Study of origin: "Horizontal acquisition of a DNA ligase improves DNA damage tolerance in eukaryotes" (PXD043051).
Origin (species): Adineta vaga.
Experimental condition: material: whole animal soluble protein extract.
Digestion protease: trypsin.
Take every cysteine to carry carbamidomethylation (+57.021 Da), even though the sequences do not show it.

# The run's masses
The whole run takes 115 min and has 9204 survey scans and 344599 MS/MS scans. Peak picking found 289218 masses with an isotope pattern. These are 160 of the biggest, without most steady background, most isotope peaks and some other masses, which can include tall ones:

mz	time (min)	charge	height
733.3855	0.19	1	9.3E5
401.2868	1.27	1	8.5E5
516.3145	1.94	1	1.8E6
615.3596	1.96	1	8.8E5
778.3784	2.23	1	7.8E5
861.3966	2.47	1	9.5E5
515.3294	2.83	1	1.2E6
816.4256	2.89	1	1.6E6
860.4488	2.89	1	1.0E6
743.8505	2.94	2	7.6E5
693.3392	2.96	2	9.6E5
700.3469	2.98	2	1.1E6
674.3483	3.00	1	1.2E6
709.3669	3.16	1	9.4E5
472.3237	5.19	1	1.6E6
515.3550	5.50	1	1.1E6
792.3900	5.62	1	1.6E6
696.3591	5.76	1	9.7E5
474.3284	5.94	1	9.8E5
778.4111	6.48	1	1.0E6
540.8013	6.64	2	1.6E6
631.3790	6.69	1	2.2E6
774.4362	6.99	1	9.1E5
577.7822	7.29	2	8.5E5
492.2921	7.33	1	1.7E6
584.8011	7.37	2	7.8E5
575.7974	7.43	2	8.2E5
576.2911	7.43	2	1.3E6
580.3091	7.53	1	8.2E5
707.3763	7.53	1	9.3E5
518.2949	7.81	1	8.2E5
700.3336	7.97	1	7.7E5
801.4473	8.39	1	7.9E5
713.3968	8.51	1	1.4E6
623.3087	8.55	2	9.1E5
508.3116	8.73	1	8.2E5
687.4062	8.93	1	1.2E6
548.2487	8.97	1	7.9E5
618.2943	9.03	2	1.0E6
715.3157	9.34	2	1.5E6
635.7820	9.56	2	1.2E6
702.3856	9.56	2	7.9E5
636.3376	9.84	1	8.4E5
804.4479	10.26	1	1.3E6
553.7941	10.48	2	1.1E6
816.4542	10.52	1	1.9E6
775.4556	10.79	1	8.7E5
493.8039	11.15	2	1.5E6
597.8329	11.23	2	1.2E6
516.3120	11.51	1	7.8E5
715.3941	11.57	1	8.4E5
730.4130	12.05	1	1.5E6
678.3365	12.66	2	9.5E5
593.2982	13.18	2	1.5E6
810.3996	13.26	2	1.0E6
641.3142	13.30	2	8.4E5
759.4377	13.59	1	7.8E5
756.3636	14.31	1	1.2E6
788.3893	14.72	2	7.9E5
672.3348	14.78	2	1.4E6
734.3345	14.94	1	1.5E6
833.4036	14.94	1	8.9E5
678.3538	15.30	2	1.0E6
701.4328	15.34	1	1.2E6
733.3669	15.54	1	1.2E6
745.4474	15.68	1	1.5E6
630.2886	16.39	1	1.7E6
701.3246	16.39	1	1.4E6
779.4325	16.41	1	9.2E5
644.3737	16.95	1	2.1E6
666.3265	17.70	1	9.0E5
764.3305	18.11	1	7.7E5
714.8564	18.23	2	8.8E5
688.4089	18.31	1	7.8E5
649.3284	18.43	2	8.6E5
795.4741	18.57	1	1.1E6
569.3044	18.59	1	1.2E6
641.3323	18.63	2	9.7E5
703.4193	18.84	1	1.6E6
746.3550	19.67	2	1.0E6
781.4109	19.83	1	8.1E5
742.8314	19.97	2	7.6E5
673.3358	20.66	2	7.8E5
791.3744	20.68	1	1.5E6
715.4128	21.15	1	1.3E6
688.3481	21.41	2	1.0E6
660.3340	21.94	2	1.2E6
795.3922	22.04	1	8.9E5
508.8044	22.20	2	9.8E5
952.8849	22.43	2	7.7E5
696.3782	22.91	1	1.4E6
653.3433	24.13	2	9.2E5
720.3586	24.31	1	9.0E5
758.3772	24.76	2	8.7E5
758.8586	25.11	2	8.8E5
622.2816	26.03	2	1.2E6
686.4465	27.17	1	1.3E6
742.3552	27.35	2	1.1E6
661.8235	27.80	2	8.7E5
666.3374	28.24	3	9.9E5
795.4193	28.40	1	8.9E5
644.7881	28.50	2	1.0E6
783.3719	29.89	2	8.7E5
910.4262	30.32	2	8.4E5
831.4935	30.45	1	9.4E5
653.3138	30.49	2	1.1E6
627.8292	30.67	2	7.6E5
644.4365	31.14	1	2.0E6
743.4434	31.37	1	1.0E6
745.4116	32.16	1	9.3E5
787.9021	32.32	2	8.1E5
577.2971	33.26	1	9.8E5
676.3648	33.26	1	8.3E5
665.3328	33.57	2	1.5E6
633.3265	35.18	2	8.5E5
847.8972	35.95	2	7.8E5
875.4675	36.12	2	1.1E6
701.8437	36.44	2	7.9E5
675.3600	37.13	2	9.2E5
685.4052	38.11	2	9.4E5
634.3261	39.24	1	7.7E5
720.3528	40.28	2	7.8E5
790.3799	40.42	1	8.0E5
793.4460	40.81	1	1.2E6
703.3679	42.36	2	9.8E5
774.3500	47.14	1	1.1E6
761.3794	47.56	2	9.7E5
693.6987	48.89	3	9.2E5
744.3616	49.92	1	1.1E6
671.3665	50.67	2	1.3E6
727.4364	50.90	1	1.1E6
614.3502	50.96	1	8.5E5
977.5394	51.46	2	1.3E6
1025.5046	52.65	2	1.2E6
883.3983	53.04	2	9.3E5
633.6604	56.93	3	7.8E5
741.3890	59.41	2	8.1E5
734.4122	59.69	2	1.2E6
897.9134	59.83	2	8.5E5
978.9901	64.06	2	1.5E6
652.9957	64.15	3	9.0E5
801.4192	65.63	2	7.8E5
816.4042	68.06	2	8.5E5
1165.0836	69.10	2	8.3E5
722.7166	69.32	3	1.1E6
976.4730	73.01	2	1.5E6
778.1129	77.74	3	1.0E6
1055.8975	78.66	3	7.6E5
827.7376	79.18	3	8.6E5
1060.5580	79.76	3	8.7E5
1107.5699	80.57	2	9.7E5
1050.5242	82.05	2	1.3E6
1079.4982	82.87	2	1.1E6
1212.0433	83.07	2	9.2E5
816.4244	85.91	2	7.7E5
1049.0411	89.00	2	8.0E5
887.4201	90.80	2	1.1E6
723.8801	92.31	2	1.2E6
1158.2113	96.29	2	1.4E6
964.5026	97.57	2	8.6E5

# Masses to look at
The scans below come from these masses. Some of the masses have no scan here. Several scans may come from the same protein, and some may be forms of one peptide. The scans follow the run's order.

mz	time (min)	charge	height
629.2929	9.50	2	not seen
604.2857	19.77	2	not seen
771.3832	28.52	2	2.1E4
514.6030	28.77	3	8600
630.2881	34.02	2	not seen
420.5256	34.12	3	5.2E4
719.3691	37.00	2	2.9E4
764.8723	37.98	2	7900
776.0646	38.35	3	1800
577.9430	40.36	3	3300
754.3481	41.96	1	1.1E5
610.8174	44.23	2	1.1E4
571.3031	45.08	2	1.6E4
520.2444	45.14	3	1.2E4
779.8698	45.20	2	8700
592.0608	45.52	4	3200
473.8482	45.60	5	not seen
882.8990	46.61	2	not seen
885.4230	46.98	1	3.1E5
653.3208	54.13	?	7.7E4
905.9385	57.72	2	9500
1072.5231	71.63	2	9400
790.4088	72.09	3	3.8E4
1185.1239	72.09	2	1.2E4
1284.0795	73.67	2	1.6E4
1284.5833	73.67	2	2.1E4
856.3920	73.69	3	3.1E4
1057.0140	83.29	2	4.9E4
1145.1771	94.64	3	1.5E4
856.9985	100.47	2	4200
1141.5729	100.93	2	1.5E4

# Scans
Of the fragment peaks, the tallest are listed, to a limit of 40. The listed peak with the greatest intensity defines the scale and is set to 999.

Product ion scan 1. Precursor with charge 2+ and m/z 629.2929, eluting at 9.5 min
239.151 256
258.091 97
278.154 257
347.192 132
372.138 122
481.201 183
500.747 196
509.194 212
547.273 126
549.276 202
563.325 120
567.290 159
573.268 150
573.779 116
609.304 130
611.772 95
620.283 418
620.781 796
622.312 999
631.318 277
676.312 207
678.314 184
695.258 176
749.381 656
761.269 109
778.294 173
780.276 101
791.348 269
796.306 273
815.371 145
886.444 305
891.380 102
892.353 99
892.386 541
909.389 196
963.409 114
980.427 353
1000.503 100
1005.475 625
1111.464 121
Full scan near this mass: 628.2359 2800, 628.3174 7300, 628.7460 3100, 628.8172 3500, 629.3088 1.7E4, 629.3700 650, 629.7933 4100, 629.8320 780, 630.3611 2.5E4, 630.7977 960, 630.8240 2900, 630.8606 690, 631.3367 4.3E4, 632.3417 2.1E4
Possible identities:
1. CPNHGETLAMK | 0.99
Protein: a variant or close relative of pyruvate carboxylase (EDS130_LOCUS30276, A0A815D923, Adineta ricciae)
Marked peaks: 278.154 (y(2) +MK); 563.325 (y(5) +TLA); 749.381 (y(7) +GE); 886.444 (y(8) +H); 500.747 (y(9)^2 +N); 549.276 (y(10)^2 +P); 258.091 (b(2) +CP); 372.138 (b(3) +N); 509.194 (b(4) +H); 695.258 (b(6) +GE); 796.306 (b(7) +T); 909.389 (b(8) +L); 980.427 (b(9) +A); 1111.464 (b(10) +M); 778.294 (b(7)-H2O); 891.380 (b(8)-H2O); 963.409 (b(9)-NH3); 481.201 (a(4)); 620.283 (p-H2O^2); 620.781 (p-NH3^2)

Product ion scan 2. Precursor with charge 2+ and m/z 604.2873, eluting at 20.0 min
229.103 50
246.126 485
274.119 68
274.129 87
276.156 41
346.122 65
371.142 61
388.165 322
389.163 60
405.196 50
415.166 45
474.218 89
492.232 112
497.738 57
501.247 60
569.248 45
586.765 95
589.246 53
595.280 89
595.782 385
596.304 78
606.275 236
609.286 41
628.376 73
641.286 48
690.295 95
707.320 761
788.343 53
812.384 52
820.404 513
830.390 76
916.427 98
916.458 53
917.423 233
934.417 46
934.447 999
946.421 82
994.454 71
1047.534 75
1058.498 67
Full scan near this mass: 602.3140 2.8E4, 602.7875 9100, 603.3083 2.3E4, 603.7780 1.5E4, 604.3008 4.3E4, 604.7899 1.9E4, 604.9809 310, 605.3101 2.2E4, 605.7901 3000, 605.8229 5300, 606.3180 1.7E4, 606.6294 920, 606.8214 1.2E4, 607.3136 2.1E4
Possible identities: no confident match

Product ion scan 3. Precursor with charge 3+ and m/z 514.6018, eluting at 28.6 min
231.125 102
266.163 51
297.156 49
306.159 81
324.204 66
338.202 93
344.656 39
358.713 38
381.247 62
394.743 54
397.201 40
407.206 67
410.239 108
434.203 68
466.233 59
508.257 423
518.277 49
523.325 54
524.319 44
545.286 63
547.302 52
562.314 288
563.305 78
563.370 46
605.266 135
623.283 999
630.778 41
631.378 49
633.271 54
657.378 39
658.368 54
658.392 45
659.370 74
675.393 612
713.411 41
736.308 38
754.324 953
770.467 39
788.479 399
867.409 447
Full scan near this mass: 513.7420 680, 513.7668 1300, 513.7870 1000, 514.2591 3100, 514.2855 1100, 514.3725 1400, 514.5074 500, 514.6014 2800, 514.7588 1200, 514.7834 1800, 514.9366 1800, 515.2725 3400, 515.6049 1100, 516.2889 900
Possible identities:
1. KHPQALLMDTTMR | 0.99
Protein: a variant or close relative of pyruvate carboxylase (EDS130_LOCUS30276, A0A815D923, Adineta ricciae)
Marked peaks: 306.159 (y(2) +MR); 407.206 (y(3) +T); 508.257 (y(4) +T); 623.283 (y(5) +D); 754.324 (y(6) +M); 867.409 (y(7) +L); 434.203 (y(7)^2); 266.163 (b(2) +KH); 562.314 (b(5) +PQA); 675.393 (b(6) +L); 338.202 (b(6)^2); 788.479 (b(7) +L); 394.743 (b(7)^2); 605.266 (y(5)-H2O); 736.308 (y(6)-H2O); 545.286 (b(5)-NH3); 657.378 (b(6)-H2O); 658.368 (b(6)-NH3); 770.467 (b(7)-H2O); 297.156 (int. PQA); 410.239 (int. PQAL); 523.325 (int. PQALL)

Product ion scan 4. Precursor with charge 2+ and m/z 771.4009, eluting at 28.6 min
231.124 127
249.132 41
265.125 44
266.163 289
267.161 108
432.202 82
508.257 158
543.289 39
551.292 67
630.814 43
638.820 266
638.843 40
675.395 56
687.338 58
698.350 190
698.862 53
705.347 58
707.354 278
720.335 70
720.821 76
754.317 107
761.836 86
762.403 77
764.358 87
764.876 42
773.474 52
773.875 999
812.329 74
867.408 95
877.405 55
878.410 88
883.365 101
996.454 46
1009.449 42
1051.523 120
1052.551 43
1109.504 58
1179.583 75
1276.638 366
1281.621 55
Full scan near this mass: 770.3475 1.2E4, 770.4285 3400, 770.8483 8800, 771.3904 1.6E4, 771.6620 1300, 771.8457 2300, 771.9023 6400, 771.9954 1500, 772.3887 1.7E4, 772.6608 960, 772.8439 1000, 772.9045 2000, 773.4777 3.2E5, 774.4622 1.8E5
Same neutral mass as scan 3, in a different charge state and at about the same time. Recurring here: scan 3's b(2), b(6), y(4), y(6) and y(7).
Possible identities:
1. KHPQALLMDTTMR | 0.99
Protein: a variant or close relative of pyruvate carboxylase (EDS130_LOCUS30276, A0A815D923, Adineta ricciae)
Marked peaks: 508.257 (y(4)); 754.317 (y(6) +MD); 867.408 (y(7) +L); 1051.523 (y(9) +AL); 1179.583 (y(10) +Q); 1276.638 (y(11) +P); 638.820 (y(11)^2); 707.354 (y(12)^2 +H); 266.163 (b(2) +KH); 675.395 (b(6)); 698.350 (y(12)-H2O^2); 249.132 (b(2)-NH3); 762.403 (p-H2O^2)

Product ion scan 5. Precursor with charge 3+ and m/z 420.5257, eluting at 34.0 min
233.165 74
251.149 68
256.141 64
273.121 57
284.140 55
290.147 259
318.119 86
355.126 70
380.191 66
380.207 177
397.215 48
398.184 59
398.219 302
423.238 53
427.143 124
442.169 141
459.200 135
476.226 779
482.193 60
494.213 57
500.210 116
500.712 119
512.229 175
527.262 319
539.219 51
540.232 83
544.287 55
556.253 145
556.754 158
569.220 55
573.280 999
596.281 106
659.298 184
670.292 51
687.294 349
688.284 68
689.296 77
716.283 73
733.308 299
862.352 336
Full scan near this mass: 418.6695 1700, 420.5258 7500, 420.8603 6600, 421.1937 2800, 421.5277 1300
Possible identities:
1. FLHECPWDR | 0.99
Protein: a variant or close relative of pyruvate carboxylase (EDS130_LOCUS30276, A0A815D923, Adineta ricciae)
Marked peaks: 290.147 (y(2) +DR); 476.226 (y(3) +W); 573.280 (y(4) +P); 733.308 (y(5) +C); 862.352 (y(6) +E); 500.210 (y(7)^2 +H); 556.754 (y(8)^2 +L); 398.219 (b(3) +FLH); 527.262 (b(4) +E); 687.294 (b(5) +C); 273.121 (y(2)-NH3); 459.200 (y(3)-NH3); 556.253 (y(4)-NH3); 716.283 (y(5)-NH3); 380.207 (b(3)-H2O); 233.165 (a(2)); 659.298 (a(5)); 251.149 (int. LH); 284.140 (int. PW); 380.191 (int. LHE); 427.143 (int. HEC); 500.712 (y(7)^2 iso1)

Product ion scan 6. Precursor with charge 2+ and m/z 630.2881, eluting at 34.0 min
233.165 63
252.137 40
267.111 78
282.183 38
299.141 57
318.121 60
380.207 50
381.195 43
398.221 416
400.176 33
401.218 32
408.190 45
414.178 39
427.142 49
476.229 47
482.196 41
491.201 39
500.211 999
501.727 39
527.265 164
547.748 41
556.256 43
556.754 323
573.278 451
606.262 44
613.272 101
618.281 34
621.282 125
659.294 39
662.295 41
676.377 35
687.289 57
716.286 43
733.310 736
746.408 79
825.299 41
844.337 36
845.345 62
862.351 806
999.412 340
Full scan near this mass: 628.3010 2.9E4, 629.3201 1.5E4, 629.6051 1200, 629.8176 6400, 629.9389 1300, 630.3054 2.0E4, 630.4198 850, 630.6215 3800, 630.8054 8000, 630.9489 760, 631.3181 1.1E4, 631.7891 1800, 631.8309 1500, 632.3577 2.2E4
The same neutral mass as scan 5, at another charge and at about the same time. Recurring here: scan 5's b(4), b(5), y(3), y(4), y(5), y(6), y(7)^2 and y(8)^2.
Possible identities:
1. FLHECPWDR | 0.99
Protein: a variant or close relative of pyruvate carboxylase (EDS130_LOCUS30276, A0A815D923, Adineta ricciae)
Marked peaks: 476.229 (y(3) +WDR); 573.278 (y(4) +P); 733.310 (y(5) +C); 862.351 (y(6) +E); 999.412 (y(7) +H); 500.211 (y(7)^2); 556.754 (y(8)^2 +L); 398.221 (b(3) +FLH); 527.265 (b(4) +E); 687.289 (b(5) +C); 556.256 (y(4)-NH3); 716.286 (y(5)-NH3); 844.337 (y(6)-H2O); 491.201 (y(7)-H2O^2); 547.748 (y(8)-H2O^2); 380.207 (b(3)-H2O); 233.165 (a(2)); 659.294 (a(5)); 621.282 (p-H2O^2); 267.111 (int. HE); 427.142 (int. HEC)

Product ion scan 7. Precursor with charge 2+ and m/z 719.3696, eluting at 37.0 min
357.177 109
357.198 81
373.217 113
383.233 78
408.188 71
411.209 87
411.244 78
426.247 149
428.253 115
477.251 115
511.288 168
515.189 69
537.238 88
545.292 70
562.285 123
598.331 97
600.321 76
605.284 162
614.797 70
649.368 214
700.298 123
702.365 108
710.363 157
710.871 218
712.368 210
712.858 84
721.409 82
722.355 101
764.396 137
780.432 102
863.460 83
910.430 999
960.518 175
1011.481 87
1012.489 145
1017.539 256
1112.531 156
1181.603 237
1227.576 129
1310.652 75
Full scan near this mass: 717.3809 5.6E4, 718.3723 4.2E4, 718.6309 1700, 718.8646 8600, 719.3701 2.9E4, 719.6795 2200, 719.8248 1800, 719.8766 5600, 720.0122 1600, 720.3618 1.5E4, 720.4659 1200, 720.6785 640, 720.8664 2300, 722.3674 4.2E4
Possible identities:
1. QQYGPVDLYPTR with an M+1 precursor | 0.98
Protein: a variant or close relative of pyruvate carboxylase (EDS130_LOCUS30276, A0A815D923, Adineta ricciae)
Marked peaks: 373.217 (y(3) +PTR); 649.368 (y(5) +LY); 764.396 (y(6) +D); 863.460 (y(7) +V); 960.518 (y(8) +P); 1017.539 (y(9) +G)

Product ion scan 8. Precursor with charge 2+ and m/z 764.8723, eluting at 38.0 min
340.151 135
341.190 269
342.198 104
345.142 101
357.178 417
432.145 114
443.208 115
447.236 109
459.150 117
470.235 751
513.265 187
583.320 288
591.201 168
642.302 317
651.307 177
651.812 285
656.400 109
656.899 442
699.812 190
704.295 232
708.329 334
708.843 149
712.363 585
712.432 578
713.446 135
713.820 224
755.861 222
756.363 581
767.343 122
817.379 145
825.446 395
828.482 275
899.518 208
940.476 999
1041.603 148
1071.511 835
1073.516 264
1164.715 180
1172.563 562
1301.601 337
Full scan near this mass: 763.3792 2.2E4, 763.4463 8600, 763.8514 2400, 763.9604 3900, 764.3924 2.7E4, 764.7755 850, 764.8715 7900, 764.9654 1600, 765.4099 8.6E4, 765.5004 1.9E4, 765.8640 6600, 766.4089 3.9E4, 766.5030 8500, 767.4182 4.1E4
Possible identities:
1. LNETMDIEIEHGK | 0.99
Protein: a variant or close relative of pyruvate carboxylase (EDS130_LOCUS30276, A0A815D923, Adineta ricciae)
Marked peaks: 341.190 (y(3) +HGK); 470.235 (y(4) +E); 583.320 (y(5) +I); 712.363 (y(6) +E); 825.446 (y(7) +I); 940.476 (y(8) +D); 1071.511 (y(9) +M); 1172.563 (y(10) +T); 1301.601 (y(11) +E); 651.307 (y(11)^2); 708.329 (y(12)^2 +N); 357.178 (b(3) +LNE); 704.295 (b(6) +TMD); 817.379 (b(7) +I); 642.302 (y(11)-H2O^2); 699.812 (y(12)-NH3^2); 340.151 (b(3)-NH3); 755.861 (p-H2O^2); 756.363 (p-NH3^2); 345.142 (int. NET)

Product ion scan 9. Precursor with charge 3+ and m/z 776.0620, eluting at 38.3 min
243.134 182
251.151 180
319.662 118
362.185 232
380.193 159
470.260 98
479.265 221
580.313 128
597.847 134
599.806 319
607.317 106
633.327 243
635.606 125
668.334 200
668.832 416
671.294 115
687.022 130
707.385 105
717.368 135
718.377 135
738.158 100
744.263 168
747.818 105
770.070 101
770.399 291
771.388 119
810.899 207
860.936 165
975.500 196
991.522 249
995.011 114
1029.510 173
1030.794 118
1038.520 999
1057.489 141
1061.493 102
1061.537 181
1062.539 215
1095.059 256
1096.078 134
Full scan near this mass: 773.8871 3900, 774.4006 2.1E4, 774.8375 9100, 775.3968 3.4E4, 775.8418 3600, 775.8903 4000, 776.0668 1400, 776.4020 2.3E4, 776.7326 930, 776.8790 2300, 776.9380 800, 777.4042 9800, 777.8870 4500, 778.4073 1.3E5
Possible identities:
1. HIEVQVIGDHHGNVAHLYER with an M+3 precursor | 0.65
2. HIEVQVIGDHHGN(deam)VAHLYER with an M+2 precursor | 0.20
Protein: a variant or close relative of pyruvate carboxylase (EDS130_LOCUS30276, A0A815D923, Adineta ricciae)
Marked peaks (top candidate): 580.313 (y(4)); 717.368 (y(5) +H); 251.151 (b(2) +HI); 380.193 (b(3) +E); 479.265 (b(4) +V); 607.317 (b(5) +Q); 991.522 (b(9)); 633.327 (b(11)^2 +HH); 770.399 (y(6)-H2O); 771.388 (y(6)-NH3); 362.185 (b(3)-H2O); 470.260 (int. IEVQ); 718.377 (y(5) iso1)

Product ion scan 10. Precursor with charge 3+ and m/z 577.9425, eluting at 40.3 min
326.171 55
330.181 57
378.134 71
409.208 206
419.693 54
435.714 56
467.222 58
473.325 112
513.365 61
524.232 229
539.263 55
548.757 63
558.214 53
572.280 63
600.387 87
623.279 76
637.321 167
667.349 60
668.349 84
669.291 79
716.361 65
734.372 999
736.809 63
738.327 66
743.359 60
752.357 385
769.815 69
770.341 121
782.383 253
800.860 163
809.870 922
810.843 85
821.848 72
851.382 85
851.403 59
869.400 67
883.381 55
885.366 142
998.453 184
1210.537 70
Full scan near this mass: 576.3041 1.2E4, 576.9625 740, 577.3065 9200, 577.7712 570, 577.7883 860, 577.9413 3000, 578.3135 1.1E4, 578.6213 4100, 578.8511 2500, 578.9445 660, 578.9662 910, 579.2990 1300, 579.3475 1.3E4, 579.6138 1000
Possible identities:
1. IDGRPGADSEPLDFDK | 0.99
Protein: a variant or close relative of pyruvate carboxylase (EDS130_LOCUS30276, A0A815D923, Adineta ricciae)
Marked peaks: 409.208 (y(3) +FDK); 524.232 (y(4) +D); 637.321 (y(5) +L); 734.372 (y(6) +P); 752.357 (y(14)^2); 809.870 (y(15)^2 +D); 667.349 (b(7)); 782.383 (b(8) +D); 869.400 (b(9) +S); 998.453 (b(10) +E); 716.361 (y(6)-H2O); 743.359 (y(14)-H2O^2); 800.860 (y(15)-H2O^2); 851.403 (b(9)-H2O); 326.171 (int. PLD)

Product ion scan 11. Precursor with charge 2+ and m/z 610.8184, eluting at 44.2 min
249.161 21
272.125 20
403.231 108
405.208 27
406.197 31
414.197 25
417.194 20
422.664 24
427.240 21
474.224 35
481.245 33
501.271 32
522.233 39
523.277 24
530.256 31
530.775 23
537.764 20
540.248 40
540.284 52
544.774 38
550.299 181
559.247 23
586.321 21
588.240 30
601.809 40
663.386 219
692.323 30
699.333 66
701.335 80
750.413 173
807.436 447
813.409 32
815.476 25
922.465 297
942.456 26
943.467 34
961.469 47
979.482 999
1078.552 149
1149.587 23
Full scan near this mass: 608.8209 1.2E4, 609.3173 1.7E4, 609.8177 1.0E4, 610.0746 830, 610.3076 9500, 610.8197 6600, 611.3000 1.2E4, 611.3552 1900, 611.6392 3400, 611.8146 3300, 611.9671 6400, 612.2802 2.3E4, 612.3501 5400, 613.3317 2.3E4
Possible identities:
1. AAVGDGSLFVER | 0.99
Protein: a variant or close relative of pyruvate carboxylase (EDS130_LOCUS30276, A0A815D923, Adineta ricciae)
Marked peaks: 403.231 (y(3) +VER); 550.299 (y(4) +F); 663.386 (y(5) +L); 750.413 (y(6) +S); 807.436 (y(7) +G); 922.465 (y(8) +D); 979.482 (y(9) +G); 1078.552 (y(10) +V); 1149.587 (y(11) +A); 414.197 (b(5)); 961.469 (y(9)-H2O); 481.245 (y(9)-H2O^2); 530.775 (y(10)-H2O^2); 540.248 (b(7)-H2O); 601.809 (p-H2O^2); 272.125 (int. VGD)

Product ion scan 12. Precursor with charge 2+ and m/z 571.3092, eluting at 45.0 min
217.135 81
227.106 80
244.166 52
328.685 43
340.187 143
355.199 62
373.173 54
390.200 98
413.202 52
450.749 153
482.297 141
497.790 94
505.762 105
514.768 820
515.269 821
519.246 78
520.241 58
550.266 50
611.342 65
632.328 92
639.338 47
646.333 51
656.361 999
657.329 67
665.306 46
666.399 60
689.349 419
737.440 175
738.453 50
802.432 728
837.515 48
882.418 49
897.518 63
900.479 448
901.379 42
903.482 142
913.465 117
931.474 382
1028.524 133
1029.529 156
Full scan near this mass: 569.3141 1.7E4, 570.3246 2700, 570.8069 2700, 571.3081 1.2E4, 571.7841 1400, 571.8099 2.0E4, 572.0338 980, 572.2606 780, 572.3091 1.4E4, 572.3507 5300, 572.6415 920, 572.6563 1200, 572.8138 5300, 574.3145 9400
Possible identities:
1. LPELGLEQDK | 0.99
Protein: a variant or close relative of pyruvate carboxylase (EDS130_LOCUS30276, A0A815D923, Adineta ricciae)
Marked peaks: 390.200 (y(3) +QDK); 519.246 (y(4) +E); 632.328 (y(5) +L); 689.349 (y(6) +G); 802.432 (y(7) +L); 931.474 (y(8) +E); 1028.524 (y(9) +P); 514.768 (y(9)^2); 340.187 (b(3) +LPE); 373.173 (y(3)-NH3); 913.465 (y(8)-H2O); 505.762 (y(9)-H2O^2); 639.338 (int. PELGLE); 515.269 (y(9)^2 iso1); 1029.529 (y(9) iso1)

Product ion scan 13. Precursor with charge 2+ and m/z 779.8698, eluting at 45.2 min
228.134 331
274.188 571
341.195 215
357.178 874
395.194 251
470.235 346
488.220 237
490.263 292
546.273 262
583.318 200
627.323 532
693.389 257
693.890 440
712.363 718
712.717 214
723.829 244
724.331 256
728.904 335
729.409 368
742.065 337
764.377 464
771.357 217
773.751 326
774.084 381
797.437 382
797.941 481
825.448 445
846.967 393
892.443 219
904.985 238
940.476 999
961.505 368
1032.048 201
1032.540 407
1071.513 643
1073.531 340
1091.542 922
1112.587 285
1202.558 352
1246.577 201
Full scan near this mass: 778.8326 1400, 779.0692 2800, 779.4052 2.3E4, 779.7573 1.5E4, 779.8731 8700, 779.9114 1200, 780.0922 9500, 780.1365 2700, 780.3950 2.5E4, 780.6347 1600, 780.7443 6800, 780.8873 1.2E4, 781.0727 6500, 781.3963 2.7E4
Possible identities:
1. LNEMMDIEIEHGK | 0.99
Protein: a variant or close relative of pyruvate carboxylase (EDS130_LOCUS30276, A0A815D923, Adineta ricciae)
Marked peaks: 341.195 (y(3) +HGK); 470.235 (y(4) +E); 583.318 (y(5) +I); 712.363 (y(6) +E); 825.448 (y(7) +I); 940.476 (y(8) +D); 1071.513 (y(9) +M); 1202.558 (y(10) +M); 228.134 (b(2) +LN); 357.178 (b(3) +E); 488.220 (b(4) +M); 771.357 (p-NH3^2)

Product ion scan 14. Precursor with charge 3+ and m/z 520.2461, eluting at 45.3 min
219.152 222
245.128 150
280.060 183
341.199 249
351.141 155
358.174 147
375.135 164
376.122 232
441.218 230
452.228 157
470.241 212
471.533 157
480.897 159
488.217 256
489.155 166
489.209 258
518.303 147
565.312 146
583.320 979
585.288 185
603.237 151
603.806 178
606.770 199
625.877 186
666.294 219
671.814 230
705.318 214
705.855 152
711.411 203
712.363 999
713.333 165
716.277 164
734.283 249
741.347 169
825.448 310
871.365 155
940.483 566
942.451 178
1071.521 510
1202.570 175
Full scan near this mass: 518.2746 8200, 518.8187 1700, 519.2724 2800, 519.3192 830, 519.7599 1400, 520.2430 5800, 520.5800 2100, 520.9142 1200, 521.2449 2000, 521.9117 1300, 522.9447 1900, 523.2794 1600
The same neutral mass as scan 13, in a different charge state and at about the same time. Recurring here: scan 13's y(3), y(4), y(5), y(6), y(7), y(8), y(9) and y(10).
Possible identities:
1. LNEMMDIEIEHGK | 0.99
Protein: a variant or close relative of pyruvate carboxylase (EDS130_LOCUS30276, A0A815D923, Adineta ricciae)
Marked peaks: 341.199 (y(3) +HGK); 470.241 (y(4) +E); 583.320 (y(5) +I); 712.363 (y(6) +E); 825.448 (y(7) +I); 940.483 (y(8) +D); 1071.521 (y(9) +M); 1202.570 (y(10) +M); 666.294 (y(11)^2 +E); 488.217 (b(4)); 734.283 (b(6) +MD); 452.228 (y(4)-H2O); 565.312 (y(5)-H2O); 716.277 (b(6)-H2O); 375.135 (int. NEM)

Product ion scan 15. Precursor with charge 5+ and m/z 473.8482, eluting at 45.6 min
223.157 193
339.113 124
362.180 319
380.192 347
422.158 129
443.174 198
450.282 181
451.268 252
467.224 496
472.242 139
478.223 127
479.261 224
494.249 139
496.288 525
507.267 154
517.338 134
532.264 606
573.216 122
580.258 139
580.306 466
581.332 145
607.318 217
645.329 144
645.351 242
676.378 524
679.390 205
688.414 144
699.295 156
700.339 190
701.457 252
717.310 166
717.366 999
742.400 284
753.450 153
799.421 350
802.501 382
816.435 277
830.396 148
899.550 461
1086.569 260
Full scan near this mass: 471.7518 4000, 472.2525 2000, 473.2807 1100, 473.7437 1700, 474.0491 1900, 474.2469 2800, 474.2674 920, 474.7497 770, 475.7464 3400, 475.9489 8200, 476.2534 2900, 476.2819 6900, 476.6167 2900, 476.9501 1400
Possible identities:
1. HIEVQIIGDHHGNVVHLYER | 0.90
Protein: a variant or close relative of pyruvate carboxylase (EDS130_LOCUS30276, A0A815D923, Adineta ricciae)
Marked peaks: 467.224 (y(3) +YER); 580.306 (y(4) +L); 717.366 (y(5) +H); 816.435 (y(6) +V); 1086.569 (y(9) +GNV); 380.192 (b(3) +HIE); 479.261 (b(4) +V); 607.318 (b(5) +Q); 700.339 (y(5)-NH3); 362.180 (b(3)-H2O); 223.157 (a(2)); 451.268 (a(4))

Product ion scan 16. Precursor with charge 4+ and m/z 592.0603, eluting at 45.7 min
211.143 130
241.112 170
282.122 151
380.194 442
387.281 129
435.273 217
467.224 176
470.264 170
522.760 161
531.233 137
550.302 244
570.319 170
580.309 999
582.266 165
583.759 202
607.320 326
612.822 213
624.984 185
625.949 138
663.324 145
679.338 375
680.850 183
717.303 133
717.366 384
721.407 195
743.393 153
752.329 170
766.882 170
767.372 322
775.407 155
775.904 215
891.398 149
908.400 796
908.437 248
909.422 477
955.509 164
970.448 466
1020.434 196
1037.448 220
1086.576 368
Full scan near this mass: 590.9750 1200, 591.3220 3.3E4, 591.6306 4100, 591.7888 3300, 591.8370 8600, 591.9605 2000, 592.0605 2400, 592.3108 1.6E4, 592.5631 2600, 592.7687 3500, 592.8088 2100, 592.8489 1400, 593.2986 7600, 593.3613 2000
The same neutral mass as scan 15, at another charge and at about the same time. Recurring here: scan 15's b(3), b(5), y(3), y(4), y(5) and y(9).
Possible identities:
1. HIEVQIIGDHHGNVVHLYER | 0.99
Protein: a variant or close relative of pyruvate carboxylase (EDS130_LOCUS30276, A0A815D923, Adineta ricciae)
Marked peaks: 467.224 (y(3) +YER); 580.309 (y(4) +L); 717.366 (y(5) +H); 1086.576 (y(9)); 680.850 (y(11)^2 +HH); 766.882 (y(13)^2 +GD); 743.393 (y(19)^3); 380.194 (b(3) +HIE); 607.320 (b(5) +VQ); 775.407 (b(14)^2); 470.264 (int. IEVQ); 775.904 (b(14)^2 iso1)

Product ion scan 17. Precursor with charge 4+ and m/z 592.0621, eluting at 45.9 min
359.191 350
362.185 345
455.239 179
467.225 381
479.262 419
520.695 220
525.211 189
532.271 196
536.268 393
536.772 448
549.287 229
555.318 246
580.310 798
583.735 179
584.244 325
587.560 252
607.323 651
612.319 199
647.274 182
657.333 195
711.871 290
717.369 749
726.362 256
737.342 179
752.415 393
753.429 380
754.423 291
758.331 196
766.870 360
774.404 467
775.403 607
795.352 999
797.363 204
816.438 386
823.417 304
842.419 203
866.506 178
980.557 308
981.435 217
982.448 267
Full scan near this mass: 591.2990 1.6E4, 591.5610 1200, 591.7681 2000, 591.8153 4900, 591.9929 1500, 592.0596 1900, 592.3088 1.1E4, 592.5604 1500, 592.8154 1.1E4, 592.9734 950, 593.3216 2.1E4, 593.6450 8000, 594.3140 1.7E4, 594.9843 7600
The same precursor as scan 16 and at about the same time. The peaks in common include scan 16's b(5), b(14)^2, y(3), y(4), y(5) and y(13)^2.
Possible identities:
1. HIEVQIIGDHHGNVVHLYER | 0.90
Protein: a variant or close relative of pyruvate carboxylase (EDS130_LOCUS30276, A0A815D923, Adineta ricciae)
Marked peaks: 467.225 (y(3) +YER); 580.310 (y(4) +L); 717.369 (y(5) +H); 359.191 (y(5)^2); 816.438 (y(6) +V); 612.319 (y(10)^2); 766.870 (y(13)^2 +GDH); 823.417 (y(14)^2 +I); 549.287 (y(14)^3); 479.262 (b(4)); 607.323 (b(5) +Q); 775.403 (b(14)^2); 362.185 (b(3)-H2O); 587.560 (p-H2O^4)

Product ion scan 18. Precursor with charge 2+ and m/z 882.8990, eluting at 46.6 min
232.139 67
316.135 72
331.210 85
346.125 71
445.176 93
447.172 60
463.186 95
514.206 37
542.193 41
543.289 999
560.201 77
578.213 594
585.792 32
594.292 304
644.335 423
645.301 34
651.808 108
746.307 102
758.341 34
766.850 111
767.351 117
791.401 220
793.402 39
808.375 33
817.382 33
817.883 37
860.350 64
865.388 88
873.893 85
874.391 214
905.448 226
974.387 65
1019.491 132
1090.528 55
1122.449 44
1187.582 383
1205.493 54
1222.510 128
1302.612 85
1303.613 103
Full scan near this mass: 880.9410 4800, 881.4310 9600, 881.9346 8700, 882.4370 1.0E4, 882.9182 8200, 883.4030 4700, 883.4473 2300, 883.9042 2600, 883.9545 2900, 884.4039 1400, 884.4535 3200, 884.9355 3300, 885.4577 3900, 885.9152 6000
Possible identities:
1. MTTEDPANNFTPDVGR | 0.99
Protein: a variant or close relative of pyruvate carboxylase (EDS130_LOCUS30276, A0A815D923, Adineta ricciae)
Marked peaks: 232.139 (y(2) +GR); 331.210 (y(3) +V); 543.289 (y(5) +PD); 644.335 (y(6) +T); 791.401 (y(7) +F); 905.448 (y(8) +N); 1019.491 (y(9) +N); 1090.528 (y(10) +A); 1187.582 (y(11) +P); 594.292 (y(11)^2); 1302.612 (y(12) +D); 651.808 (y(12)^2); 766.850 (y(14)^2 +TE); 817.382 (y(15)^2 +T); 463.186 (b(4)); 578.213 (b(5) +D); 746.307 (b(7) +PA); 860.350 (b(8) +N); 974.387 (b(9) +N); 1222.510 (b(11) +FT); 758.341 (y(14)-NH3^2); 808.375 (y(15)-H2O^2); 316.135 (b(3)-H2O); 445.176 (b(4)-H2O); 560.201 (b(5)-H2O); 1205.493 (b(11)-NH3); 873.893 (p-H2O^2); 874.391 (p-NH3^2); 346.125 (int. TED); 447.172 (int. TTED); 645.301 (int. PANNFT); 767.351 (y(14)^2 iso1); 817.883 (y(15)^2 iso1); 1303.613 (y(12) iso1)

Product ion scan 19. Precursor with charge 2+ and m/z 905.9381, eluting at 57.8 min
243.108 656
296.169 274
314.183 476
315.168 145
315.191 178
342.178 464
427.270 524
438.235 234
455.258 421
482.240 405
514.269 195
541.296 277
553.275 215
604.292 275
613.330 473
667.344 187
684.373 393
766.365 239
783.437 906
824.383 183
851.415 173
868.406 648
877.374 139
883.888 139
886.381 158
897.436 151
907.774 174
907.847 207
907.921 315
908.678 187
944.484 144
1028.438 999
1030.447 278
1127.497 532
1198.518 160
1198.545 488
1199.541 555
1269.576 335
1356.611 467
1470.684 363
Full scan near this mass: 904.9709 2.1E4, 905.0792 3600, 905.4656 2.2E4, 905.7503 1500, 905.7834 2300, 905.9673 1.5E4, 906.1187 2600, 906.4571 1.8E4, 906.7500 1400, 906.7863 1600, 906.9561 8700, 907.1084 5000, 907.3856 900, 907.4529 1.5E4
Possible identities:
1. ANGVISAAVCYTGDVADK | 0.99
Protein: a variant or close relative of pyruvate carboxylase (EDS130_LOCUS30276, A0A815D923, Adineta ricciae)
Marked peaks: 604.292 (y(6)); 868.406 (y(8) +YT); 1028.438 (y(9) +C); 1127.497 (y(10) +V); 1198.545 (y(11) +A); 1269.576 (y(12) +A); 1356.611 (y(13) +S); 243.108 (b(3) +ANG); 342.178 (b(4) +V); 455.258 (b(5) +I); 613.330 (b(7) +SA); 684.373 (b(8) +A); 783.437 (b(9) +V); 315.168 (y(3)-H2O); 438.235 (b(5)-NH3); 667.344 (b(8)-NH3); 314.183 (a(4)); 427.270 (a(5)); 897.436 (p-NH3^2); 1199.541 (y(11) iso1)

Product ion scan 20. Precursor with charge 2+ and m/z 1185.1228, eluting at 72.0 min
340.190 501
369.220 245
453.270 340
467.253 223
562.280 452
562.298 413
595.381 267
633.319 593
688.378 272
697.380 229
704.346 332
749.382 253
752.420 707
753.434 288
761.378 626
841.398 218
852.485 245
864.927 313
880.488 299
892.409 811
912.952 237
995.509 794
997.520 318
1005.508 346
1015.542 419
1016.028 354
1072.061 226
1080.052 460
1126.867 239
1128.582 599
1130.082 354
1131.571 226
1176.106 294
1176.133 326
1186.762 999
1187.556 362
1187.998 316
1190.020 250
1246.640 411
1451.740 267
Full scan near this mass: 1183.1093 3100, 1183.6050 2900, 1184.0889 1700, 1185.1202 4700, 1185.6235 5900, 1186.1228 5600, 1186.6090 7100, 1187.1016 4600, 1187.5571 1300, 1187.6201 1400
Possible identities:
1. LPELGLEQDKIKIMGAAVQCR | 0.90
Protein: a variant or close relative of pyruvate carboxylase (EDS130_LOCUS30276, A0A815D923, Adineta ricciae)
Marked peaks: 562.280 (y(4)); 633.319 (y(5) +A); 704.346 (y(6) +A); 761.378 (y(7) +G); 892.409 (y(8) +M); 1005.508 (y(9) +I); 1015.542 (y(18)^2); 1080.052 (y(19)^2 +E); 1128.582 (y(20)^2 +P); 340.190 (b(3) +LPE); 453.270 (b(4) +L); 752.420 (b(7) +GLE); 880.488 (b(8) +Q); 995.509 (b(9) +D); 562.298 (b(10)^2 +K); 852.485 (a(8)); 1176.133 (p-H2O^2)

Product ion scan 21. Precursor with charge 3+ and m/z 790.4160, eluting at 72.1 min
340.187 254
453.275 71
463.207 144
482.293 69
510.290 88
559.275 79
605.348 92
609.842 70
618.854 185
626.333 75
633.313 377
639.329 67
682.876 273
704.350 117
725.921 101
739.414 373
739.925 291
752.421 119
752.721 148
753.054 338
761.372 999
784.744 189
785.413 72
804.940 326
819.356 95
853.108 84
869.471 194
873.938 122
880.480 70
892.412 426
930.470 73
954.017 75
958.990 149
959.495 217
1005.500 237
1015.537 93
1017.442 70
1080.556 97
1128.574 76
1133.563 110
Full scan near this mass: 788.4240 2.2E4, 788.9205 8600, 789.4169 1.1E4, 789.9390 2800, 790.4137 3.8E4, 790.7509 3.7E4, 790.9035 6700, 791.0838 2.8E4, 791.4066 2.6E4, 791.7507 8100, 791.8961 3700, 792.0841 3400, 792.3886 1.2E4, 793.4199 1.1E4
The same neutral mass as scan 20, at another charge and at about the same time. The peaks in common include scan 20's b(8), y(5), y(6), y(7), y(8), y(9), y(18)^2 and y(20)^2.
Possible identities:
1. LPELGLEQDKIKIMGAAVQCR | 0.90
Protein: a variant or close relative of pyruvate carboxylase (EDS130_LOCUS30276, A0A815D923, Adineta ricciae)
Marked peaks: 463.207 (y(3) +QCR); 633.313 (y(5) +AV); 704.350 (y(6) +A); 761.372 (y(7) +G); 892.412 (y(8) +M); 1005.500 (y(9) +I); 873.938 (y(15)^2); 958.990 (y(17)^2 +GL); 1015.537 (y(18)^2 +L); 1128.574 (y(20)^2 +PE); 340.187 (b(3) +LPE); 453.275 (b(4) +L); 510.290 (b(5) +G); 752.421 (b(7) +LE); 880.480 (b(8) +Q); 618.854 (b(11)^2 +DKI); 804.940 (b(14)^2 +KIM); 609.842 (b(11)-H2O^2); 784.744 (p-NH3^3); 959.495 (y(17)^2 iso1)

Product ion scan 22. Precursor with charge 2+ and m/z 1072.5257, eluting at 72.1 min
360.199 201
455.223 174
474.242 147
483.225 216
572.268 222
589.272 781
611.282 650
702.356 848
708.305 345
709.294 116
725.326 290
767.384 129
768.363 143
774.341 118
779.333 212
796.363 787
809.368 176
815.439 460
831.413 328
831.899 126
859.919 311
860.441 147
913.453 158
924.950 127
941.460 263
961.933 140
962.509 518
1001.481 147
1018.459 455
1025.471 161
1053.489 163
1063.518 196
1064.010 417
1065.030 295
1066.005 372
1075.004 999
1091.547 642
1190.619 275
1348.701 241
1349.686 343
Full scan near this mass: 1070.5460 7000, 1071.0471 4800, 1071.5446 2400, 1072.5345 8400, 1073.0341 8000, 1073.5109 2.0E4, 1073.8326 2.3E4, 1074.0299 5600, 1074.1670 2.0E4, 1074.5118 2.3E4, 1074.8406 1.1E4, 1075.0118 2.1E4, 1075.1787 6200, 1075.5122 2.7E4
Possible identities:
1. YVGYQNAGTVEFLLDNQGR | 0.99
Protein: a variant or close relative of pyruvate carboxylase (EDS130_LOCUS30276, A0A815D923, Adineta ricciae)
Marked peaks: 360.199 (y(3) +QGR); 474.242 (y(4) +N); 589.272 (y(5) +D); 702.356 (y(6) +L); 815.439 (y(7) +L); 962.509 (y(8) +F); 1091.547 (y(9) +E); 1190.619 (y(10) +V); 1348.701 (y(12) +GT); 767.384 (y(14)^2 +NA); 831.413 (y(15)^2 +Q); 941.460 (y(17)^2 +GY); 483.225 (b(4)); 611.282 (b(5) +Q); 725.326 (b(6) +N); 796.363 (b(7) +A); 708.305 (b(6)-NH3); 779.333 (b(7)-NH3); 768.363 (a(7)); 1063.518 (p-H2O^2); 1064.010 (p-NH3^2)

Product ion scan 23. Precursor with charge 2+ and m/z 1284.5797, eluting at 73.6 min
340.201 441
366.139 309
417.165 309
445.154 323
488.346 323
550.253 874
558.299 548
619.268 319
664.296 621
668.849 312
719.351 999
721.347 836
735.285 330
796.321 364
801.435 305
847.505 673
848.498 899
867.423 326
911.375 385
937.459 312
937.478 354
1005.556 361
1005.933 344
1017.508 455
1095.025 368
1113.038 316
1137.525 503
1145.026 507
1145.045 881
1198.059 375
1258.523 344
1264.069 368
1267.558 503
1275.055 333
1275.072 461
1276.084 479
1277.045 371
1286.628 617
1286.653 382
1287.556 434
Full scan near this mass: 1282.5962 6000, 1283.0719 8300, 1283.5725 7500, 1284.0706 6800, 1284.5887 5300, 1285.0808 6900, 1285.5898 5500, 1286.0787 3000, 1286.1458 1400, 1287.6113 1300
Possible identities:
1. YDTGINMDKVNEYSAFWEQTR with an M+1 precursor | 0.75
Protein: a variant or close relative of pyruvate carboxylase (EDS130_LOCUS30276, A0A815D923, Adineta ricciae), if the peptide is right
Marked peaks: 719.351 (y(5)); 937.459 (y(7) +AF); 1145.026 (y(19)^2); 550.253 (b(5)); 664.296 (b(6) +N); 1137.525 (b(10)); 1275.072 (p-H2O^2)

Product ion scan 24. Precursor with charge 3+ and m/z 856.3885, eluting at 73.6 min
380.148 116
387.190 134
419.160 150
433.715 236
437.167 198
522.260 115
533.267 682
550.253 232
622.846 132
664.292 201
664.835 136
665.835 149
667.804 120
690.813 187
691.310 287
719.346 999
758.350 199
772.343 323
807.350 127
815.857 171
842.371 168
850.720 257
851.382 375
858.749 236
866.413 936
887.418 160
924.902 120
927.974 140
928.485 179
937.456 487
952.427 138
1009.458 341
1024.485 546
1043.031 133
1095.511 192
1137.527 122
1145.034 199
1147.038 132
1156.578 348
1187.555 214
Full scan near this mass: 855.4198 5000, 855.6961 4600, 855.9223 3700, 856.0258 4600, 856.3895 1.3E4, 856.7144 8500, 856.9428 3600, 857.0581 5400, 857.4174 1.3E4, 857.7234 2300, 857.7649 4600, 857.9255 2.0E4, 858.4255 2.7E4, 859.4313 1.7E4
Possible identities:
1. YDTGINMDKVNEYSAFWEQTR | 0.99
Protein: a variant or close relative of pyruvate carboxylase (EDS130_LOCUS30276, A0A815D923, Adineta ricciae)
Marked peaks: 533.267 (y(4)); 719.346 (y(5) +W); 866.413 (y(6) +F); 433.715 (y(6)^2); 937.456 (y(7) +A); 1024.485 (y(8) +S); 1187.555 (y(9) +Y); 952.427 (y(15)^2); 1009.458 (y(16)^2 +N); 1145.034 (y(19)^2 +TGI); 380.148 (b(3) +YDT); 437.167 (b(4) +G); 550.253 (b(5) +I); 664.292 (b(6) +N); 1137.527 (b(10)); 690.813 (b(12)^2 +NE); 772.343 (b(13)^2 +Y); 815.857 (b(14)^2 +S); 851.382 (b(15)^2 +A); 924.902 (b(16)^2 +F); 419.160 (b(4)-H2O); 807.350 (b(14)-NH3^2); 842.371 (b(15)-H2O^2); 522.260 (a(5)); 850.720 (p-NH3^3); 387.190 (int. DTGI); 691.310 (b(12)^2 iso1)

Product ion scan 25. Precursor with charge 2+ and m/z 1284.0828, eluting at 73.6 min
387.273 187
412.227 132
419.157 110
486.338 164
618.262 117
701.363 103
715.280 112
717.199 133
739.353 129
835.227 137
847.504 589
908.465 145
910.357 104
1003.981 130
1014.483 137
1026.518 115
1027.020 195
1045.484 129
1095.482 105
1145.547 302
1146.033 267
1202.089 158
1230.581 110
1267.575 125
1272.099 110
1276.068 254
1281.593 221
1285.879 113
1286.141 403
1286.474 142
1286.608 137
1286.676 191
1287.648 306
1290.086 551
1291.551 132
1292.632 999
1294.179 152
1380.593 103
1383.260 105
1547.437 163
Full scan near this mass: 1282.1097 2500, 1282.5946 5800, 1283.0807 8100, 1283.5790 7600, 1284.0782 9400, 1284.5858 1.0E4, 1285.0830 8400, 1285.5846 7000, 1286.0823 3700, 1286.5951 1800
Possible identities:
1. YDTGINMDKVNEYSAFWEQTR | 0.60
Protein: a variant or close relative of pyruvate carboxylase (EDS130_LOCUS30276, A0A815D923, Adineta ricciae), if the peptide is right
Marked peaks: 910.357 (b(8)); 1380.593 (b(12)); 419.157 (b(4)-H2O)

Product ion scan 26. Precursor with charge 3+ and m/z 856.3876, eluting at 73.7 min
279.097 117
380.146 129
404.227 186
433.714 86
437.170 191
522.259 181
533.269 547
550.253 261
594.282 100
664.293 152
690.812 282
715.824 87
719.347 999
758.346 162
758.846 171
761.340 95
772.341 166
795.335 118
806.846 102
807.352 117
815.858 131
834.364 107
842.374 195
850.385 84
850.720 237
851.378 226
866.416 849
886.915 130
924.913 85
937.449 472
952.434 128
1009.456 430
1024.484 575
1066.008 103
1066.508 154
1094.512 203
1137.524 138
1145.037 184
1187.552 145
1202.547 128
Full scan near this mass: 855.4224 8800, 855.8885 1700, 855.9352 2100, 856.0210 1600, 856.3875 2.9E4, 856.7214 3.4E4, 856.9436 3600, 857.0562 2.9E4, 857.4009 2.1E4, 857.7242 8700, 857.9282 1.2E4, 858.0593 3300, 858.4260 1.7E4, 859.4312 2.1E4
The same precursor as scan 24 and at about the same time. Shared peaks include that scan's y(6), y(6)^2, y(7), y(8), y(9), y(15)^2, y(16)^2 and y(19)^2.
Possible identities:
1. YDTGINMDKVNEYSAFWEQTR | 0.99
Protein: a variant or close relative of pyruvate carboxylase (EDS130_LOCUS30276, A0A815D923, Adineta ricciae)
Marked peaks: 404.227 (y(3) +QTR); 533.269 (y(4) +E); 719.347 (y(5) +W); 866.416 (y(6) +F); 433.714 (y(6)^2); 937.449 (y(7) +A); 1024.484 (y(8) +S); 1187.552 (y(9) +Y); 594.282 (y(9)^2); 715.824 (y(11)^2 +NE); 886.915 (y(14)^2 +DKV); 952.434 (y(15)^2 +M); 1009.456 (y(16)^2 +N); 1066.008 (y(17)^2 +I); 1094.512 (y(18)^2 +G); 1145.037 (y(19)^2 +T); 1202.547 (y(20)^2 +D); 279.097 (b(2) +YD); 380.146 (b(3) +T); 437.170 (b(4) +G); 550.253 (b(5) +I); 664.293 (b(6) +N); 795.335 (b(7) +M); 1137.524 (b(10) +DKV); 690.812 (b(12)^2 +NE); 772.341 (b(13)^2 +Y); 815.858 (b(14)^2 +S); 851.378 (b(15)^2 +A); 924.913 (b(16)^2 +F); 806.846 (b(14)-H2O^2); 807.352 (b(14)-NH3^2); 842.374 (b(15)-H2O^2); 522.259 (a(5)); 850.385 (p-H2O^3); 850.720 (p-NH3^3); 1066.508 (y(17)^2 iso1)

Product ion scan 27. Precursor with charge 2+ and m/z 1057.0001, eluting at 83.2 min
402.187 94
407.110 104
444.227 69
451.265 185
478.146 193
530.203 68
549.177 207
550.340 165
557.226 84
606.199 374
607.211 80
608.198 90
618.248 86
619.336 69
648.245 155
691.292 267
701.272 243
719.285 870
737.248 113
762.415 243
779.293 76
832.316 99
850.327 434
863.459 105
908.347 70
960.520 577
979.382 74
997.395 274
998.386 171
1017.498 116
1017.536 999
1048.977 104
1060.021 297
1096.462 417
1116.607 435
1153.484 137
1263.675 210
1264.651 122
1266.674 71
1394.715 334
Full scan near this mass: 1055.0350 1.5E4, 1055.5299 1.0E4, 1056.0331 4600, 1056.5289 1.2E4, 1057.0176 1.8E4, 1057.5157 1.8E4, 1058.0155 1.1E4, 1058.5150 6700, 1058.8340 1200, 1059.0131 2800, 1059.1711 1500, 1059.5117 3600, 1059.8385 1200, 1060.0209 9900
Possible identities:
1. ACMDAGIMFVGPTPDVIYR | 0.99
Protein: a variant or close relative of pyruvate carboxylase (EDS130_LOCUS30276, A0A815D923, Adineta ricciae)
Marked peaks: 451.265 (y(3) +IYR); 550.340 (y(4) +V); 762.415 (y(6) +PD); 863.459 (y(7) +T); 960.520 (y(8) +P); 1017.536 (y(9) +G); 1116.607 (y(10) +V); 1263.675 (y(11) +F); 1394.715 (y(12) +M); 478.146 (b(4)); 549.177 (b(5) +A); 606.199 (b(6) +G); 719.285 (b(7) +I); 850.327 (b(8) +M); 997.395 (b(9) +F); 1096.462 (b(10) +V); 1153.484 (b(11) +G); 701.272 (b(7)-H2O); 832.316 (b(8)-H2O); 979.382 (b(9)-H2O); 691.292 (a(7))

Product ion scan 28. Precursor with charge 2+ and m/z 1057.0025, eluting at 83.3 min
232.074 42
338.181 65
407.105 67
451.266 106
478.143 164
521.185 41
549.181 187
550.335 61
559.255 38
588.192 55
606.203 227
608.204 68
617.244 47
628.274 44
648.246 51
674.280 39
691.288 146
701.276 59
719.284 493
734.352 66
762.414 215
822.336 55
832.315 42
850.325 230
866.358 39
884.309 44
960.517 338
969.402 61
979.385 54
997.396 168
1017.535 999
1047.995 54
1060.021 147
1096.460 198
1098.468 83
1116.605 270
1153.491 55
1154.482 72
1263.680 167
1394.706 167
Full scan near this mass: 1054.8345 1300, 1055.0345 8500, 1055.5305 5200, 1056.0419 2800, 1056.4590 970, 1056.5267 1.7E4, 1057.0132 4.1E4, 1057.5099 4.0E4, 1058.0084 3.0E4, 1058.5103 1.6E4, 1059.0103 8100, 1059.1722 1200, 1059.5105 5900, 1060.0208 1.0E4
The same precursor as scan 27 and at about the same time. Recurring here: that scan's y(3), y(4), y(6), y(8), y(9), y(10), y(11) and y(12).
Possible identities:
1. ACMDAGIMFVGPTPDVIYR | 0.99
Protein: a variant or close relative of pyruvate carboxylase (EDS130_LOCUS30276, A0A815D923, Adineta ricciae)
Marked peaks: 338.181 (y(2) +YR); 451.266 (y(3) +I); 550.335 (y(4) +V); 762.414 (y(6) +PD); 960.517 (y(8) +PT); 1017.535 (y(9) +G); 1116.605 (y(10) +V); 1263.680 (y(11) +F); 1394.706 (y(12) +M); 232.074 (b(2) +AC); 478.143 (b(4) +MD); 549.181 (b(5) +A); 606.203 (b(6) +G); 719.284 (b(7) +I); 850.325 (b(8) +M); 997.396 (b(9) +F); 1096.460 (b(10) +V); 1153.491 (b(11) +G); 588.192 (b(6)-H2O); 701.276 (b(7)-H2O); 832.315 (b(8)-H2O); 979.385 (b(9)-H2O); 521.185 (a(5)); 691.288 (a(7)); 822.336 (a(8)); 969.402 (a(9)); 1047.995 (p-H2O^2); 407.105 (int. CMD)

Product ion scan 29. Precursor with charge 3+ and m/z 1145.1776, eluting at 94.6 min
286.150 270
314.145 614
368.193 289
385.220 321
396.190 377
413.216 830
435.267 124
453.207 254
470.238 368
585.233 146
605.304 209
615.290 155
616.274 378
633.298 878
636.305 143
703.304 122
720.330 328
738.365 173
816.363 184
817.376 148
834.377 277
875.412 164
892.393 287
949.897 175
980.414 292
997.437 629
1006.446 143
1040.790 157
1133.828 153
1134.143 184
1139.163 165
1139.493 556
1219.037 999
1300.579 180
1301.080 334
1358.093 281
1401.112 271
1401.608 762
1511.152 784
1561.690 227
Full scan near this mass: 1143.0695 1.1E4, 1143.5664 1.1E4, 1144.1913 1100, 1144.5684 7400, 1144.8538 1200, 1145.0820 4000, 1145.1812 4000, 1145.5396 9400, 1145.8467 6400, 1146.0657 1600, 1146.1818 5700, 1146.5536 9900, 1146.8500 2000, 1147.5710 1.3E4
Possible identities:
1. GANAVGYSNYPDNVIDGFCQMAVDHGMDIFR | 0.90
Protein: a variant or close relative of pyruvate carboxylase (EDS130_LOCUS30276, A0A815D923, Adineta ricciae)
Marked peaks: 435.267 (y(3) +IFR); 738.365 (y(6) +GMD); 875.412 (y(7) +H); 892.393 (y(15)^2); 949.897 (y(16)^2 +D); 1006.446 (y(17)^2 +I); 1219.037 (y(21)^2); 1300.579 (y(22)^2 +Y); 1401.112 (y(24)^2 +SN); 1511.152 (y(26)^2 +GY); 314.145 (b(4)); 413.216 (b(5) +V); 470.238 (b(6) +G); 633.298 (b(7) +Y); 720.330 (b(8) +S); 834.377 (b(9) +N); 997.437 (b(10) +Y); 1561.690 (y(13)-H2O); 396.190 (b(5)-NH3); 453.207 (b(6)-NH3); 615.290 (b(7)-H2O); 616.274 (b(7)-NH3); 703.304 (b(8)-NH3); 816.363 (b(9)-H2O); 980.414 (b(10)-NH3); 286.150 (a(4)); 385.220 (a(5)); 605.304 (a(7)); 1139.163 (p-H2O^3); 1139.493 (p-NH3^3); 1301.080 (y(22)^2 iso1); 1401.608 (y(24)^2 iso1)

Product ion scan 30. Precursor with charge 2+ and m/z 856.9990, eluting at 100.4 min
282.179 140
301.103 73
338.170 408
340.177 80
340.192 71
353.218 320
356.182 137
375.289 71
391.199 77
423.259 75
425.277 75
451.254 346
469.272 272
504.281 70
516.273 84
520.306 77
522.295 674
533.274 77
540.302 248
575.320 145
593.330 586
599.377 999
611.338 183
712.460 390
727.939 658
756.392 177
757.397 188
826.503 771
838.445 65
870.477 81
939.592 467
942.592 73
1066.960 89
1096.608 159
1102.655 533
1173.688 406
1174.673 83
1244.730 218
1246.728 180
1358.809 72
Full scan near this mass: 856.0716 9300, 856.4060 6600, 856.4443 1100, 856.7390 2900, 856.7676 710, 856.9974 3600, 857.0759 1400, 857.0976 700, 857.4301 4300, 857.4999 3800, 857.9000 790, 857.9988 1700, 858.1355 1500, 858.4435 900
Possible identities:
1. GLSPIAAYLNIPEIIK with an M+1 precursor | 0.99
Protein: a variant or close relative of pyruvate carboxylase (EDS130_LOCUS30276, A0A815D923, Adineta ricciae)
Marked peaks: 599.377 (y(5)); 712.460 (y(6) +I); 826.503 (y(7) +N); 939.592 (y(8) +L); 1102.655 (y(9) +Y); 1173.688 (y(10) +A); 1244.730 (y(11) +A); 727.939 (y(13)^2 +PI); 1096.608 (b(11)-NH3); 353.218 (int. PIAA); 391.199 (int. YLN); 504.281 (int. YLNI)

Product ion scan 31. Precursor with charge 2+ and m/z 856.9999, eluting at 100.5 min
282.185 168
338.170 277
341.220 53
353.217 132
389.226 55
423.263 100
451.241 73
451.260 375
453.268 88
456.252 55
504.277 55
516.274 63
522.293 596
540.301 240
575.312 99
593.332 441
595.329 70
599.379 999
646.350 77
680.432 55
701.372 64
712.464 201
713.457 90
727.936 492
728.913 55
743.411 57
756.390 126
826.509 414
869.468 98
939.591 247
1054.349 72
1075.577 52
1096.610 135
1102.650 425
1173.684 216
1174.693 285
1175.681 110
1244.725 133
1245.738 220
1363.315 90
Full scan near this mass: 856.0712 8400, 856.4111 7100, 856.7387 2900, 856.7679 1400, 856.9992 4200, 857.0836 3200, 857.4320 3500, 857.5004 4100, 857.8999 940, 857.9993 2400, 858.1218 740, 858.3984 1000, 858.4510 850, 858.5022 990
Possible identities:
1. GLSPIAAYLNIPEIIK with an M+1 precursor | 0.99
Protein: a variant or close relative of pyruvate carboxylase (EDS130_LOCUS30276, A0A815D923, Adineta ricciae)
Marked peaks: 599.379 (y(5)); 712.464 (y(6) +I); 826.509 (y(7) +N); 939.591 (y(8) +L); 1102.650 (y(9) +Y); 1173.684 (y(10) +A); 1244.725 (y(11) +A); 727.936 (y(13)^2 +PI); 1096.610 (b(11)-NH3); 341.220 (int. LNI); 353.217 (int. PIAA); 453.268 (int. IPEI); 1174.693 (y(10) iso1); 1245.738 (y(11) iso1)

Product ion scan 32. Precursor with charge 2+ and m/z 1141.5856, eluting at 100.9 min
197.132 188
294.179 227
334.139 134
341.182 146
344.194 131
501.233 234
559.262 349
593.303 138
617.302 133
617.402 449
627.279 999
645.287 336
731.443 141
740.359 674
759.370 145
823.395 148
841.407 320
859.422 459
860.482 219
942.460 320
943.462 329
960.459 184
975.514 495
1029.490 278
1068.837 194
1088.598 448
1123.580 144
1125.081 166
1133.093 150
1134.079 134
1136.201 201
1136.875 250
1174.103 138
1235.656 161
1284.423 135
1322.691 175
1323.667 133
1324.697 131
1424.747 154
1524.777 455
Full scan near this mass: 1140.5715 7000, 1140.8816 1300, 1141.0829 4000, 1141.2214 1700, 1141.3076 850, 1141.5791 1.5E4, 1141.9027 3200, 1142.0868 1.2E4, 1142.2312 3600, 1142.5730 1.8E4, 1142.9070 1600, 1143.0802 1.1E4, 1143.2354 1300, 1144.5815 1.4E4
Possible identities:
1. (pyro)-QFLEGSITTSFLDENPLLFK | 0.50
2. (pyro)-QFLEGSITTSFLDENPILFK | 0.50
Protein: a variant or close relative of pyruvate carboxylase (EDS130_LOCUS30276, A0A815D923, Adineta ricciae)
Marked peaks (top candidate): 294.179 (y(2) +FK); 617.402 (y(5) +PLL); 731.443 (y(6) +N); 860.482 (y(7) +E); 975.514 (y(8) +D); 1088.598 (y(9) +L); 1235.656 (y(10) +F); 1322.691 (y(11) +S); 1524.777 (y(13) +TT); 501.233 (b(4)); 645.287 (b(6) +GS); 859.422 (b(8) +IT); 960.459 (b(9) +T); 627.279 (b(6)-H2O); 740.359 (b(7)-H2O); 841.407 (b(8)-H2O); 942.460 (b(9)-H2O); 1029.490 (b(10)-H2O); 344.194 (a(3)); 943.462 (b(9)-H2O iso1)

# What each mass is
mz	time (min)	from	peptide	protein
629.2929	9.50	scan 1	CPNHGETLAMK	a variant or close relative of pyruvate carboxylase (A0A815D923)
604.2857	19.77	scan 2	unassigned	-
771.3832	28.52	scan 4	KHPQALLMDTTMR	a variant or close relative of pyruvate carboxylase (A0A815D923)
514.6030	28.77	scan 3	KHPQALLMDTTMR	a variant or close relative of pyruvate carboxylase (A0A815D923)
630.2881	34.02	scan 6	FLHECPWDR	a variant or close relative of pyruvate carboxylase (A0A815D923)
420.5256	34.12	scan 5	FLHECPWDR	a variant or close relative of pyruvate carboxylase (A0A815D923)
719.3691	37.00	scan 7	QQYGPVDLYPTR with an M+1 precursor	a variant or close relative of pyruvate carboxylase (A0A815D923)
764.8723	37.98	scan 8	LNETMDIEIEHGK	a variant or close relative of pyruvate carboxylase (A0A815D923)
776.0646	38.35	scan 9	HIEVQVIGDHHGNVAHLYER with an M+3 precursor (uncertain)	a variant or close relative of pyruvate carboxylase (A0A815D923)
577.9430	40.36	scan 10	IDGRPGADSEPLDFDK	a variant or close relative of pyruvate carboxylase (A0A815D923)
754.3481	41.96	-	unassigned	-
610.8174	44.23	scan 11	AAVGDGSLFVER	a variant or close relative of pyruvate carboxylase (A0A815D923)
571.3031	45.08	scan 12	LPELGLEQDK	a variant or close relative of pyruvate carboxylase (A0A815D923)
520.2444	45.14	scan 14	LNEMMDIEIEHGK	a variant or close relative of pyruvate carboxylase (A0A815D923)
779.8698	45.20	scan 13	LNEMMDIEIEHGK	a variant or close relative of pyruvate carboxylase (A0A815D923)
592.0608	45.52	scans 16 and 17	HIEVQIIGDHHGNVVHLYER	a variant or close relative of pyruvate carboxylase (A0A815D923)
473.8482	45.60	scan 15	HIEVQIIGDHHGNVVHLYER	a variant or close relative of pyruvate carboxylase (A0A815D923)
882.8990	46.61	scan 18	MTTEDPANNFTPDVGR	a variant or close relative of pyruvate carboxylase (A0A815D923)
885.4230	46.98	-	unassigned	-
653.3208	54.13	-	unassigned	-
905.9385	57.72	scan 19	ANGVISAAVCYTGDVADK	a variant or close relative of pyruvate carboxylase (A0A815D923)
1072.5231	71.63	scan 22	YVGYQNAGTVEFLLDNQGR	a variant or close relative of pyruvate carboxylase (A0A815D923)
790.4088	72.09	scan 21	LPELGLEQDKIKIMGAAVQCR	a variant or close relative of pyruvate carboxylase (A0A815D923)
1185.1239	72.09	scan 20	LPELGLEQDKIKIMGAAVQCR	a variant or close relative of pyruvate carboxylase (A0A815D923)
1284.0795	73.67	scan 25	YDTGINMDKVNEYSAFWEQTR (uncertain)	a variant or close relative of pyruvate carboxylase (A0A815D923), if the peptide is right
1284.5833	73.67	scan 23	YDTGINMDKVNEYSAFWEQTR with an M+1 precursor (uncertain)	a variant or close relative of pyruvate carboxylase (A0A815D923), if the peptide is right
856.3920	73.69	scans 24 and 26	YDTGINMDKVNEYSAFWEQTR	a variant or close relative of pyruvate carboxylase (A0A815D923)
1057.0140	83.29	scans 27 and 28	ACMDAGIMFVGPTPDVIYR	a variant or close relative of pyruvate carboxylase (A0A815D923)
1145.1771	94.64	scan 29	GANAVGYSNYPDNVIDGFCQMAVDHGMDIFR	a variant or close relative of pyruvate carboxylase (A0A815D923)
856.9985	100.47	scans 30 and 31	GLSPIAAYLNIPEIIK with an M+1 precursor	a variant or close relative of pyruvate carboxylase (A0A815D923)
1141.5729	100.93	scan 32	(pyro)-QFLEGSITTSFLDENPLLFK (I or L uncertain)	a variant or close relative of pyruvate carboxylase (A0A815D923)

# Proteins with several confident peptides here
- Scans 1, 3, 4, 5, 6, 7, 8, 9, 10, 11, 12, 13, 14, 15, 16, 17, 18, 19, 20, 21, 22, 24, 26, 27, 28, 29, 30, 31 and 32: 20 peptides of pyruvate carboxylase (EDS130_LOCUS30276, A0A815D923, Adineta ricciae) or of its close relatives. Scans 23 and 25 may belong here too.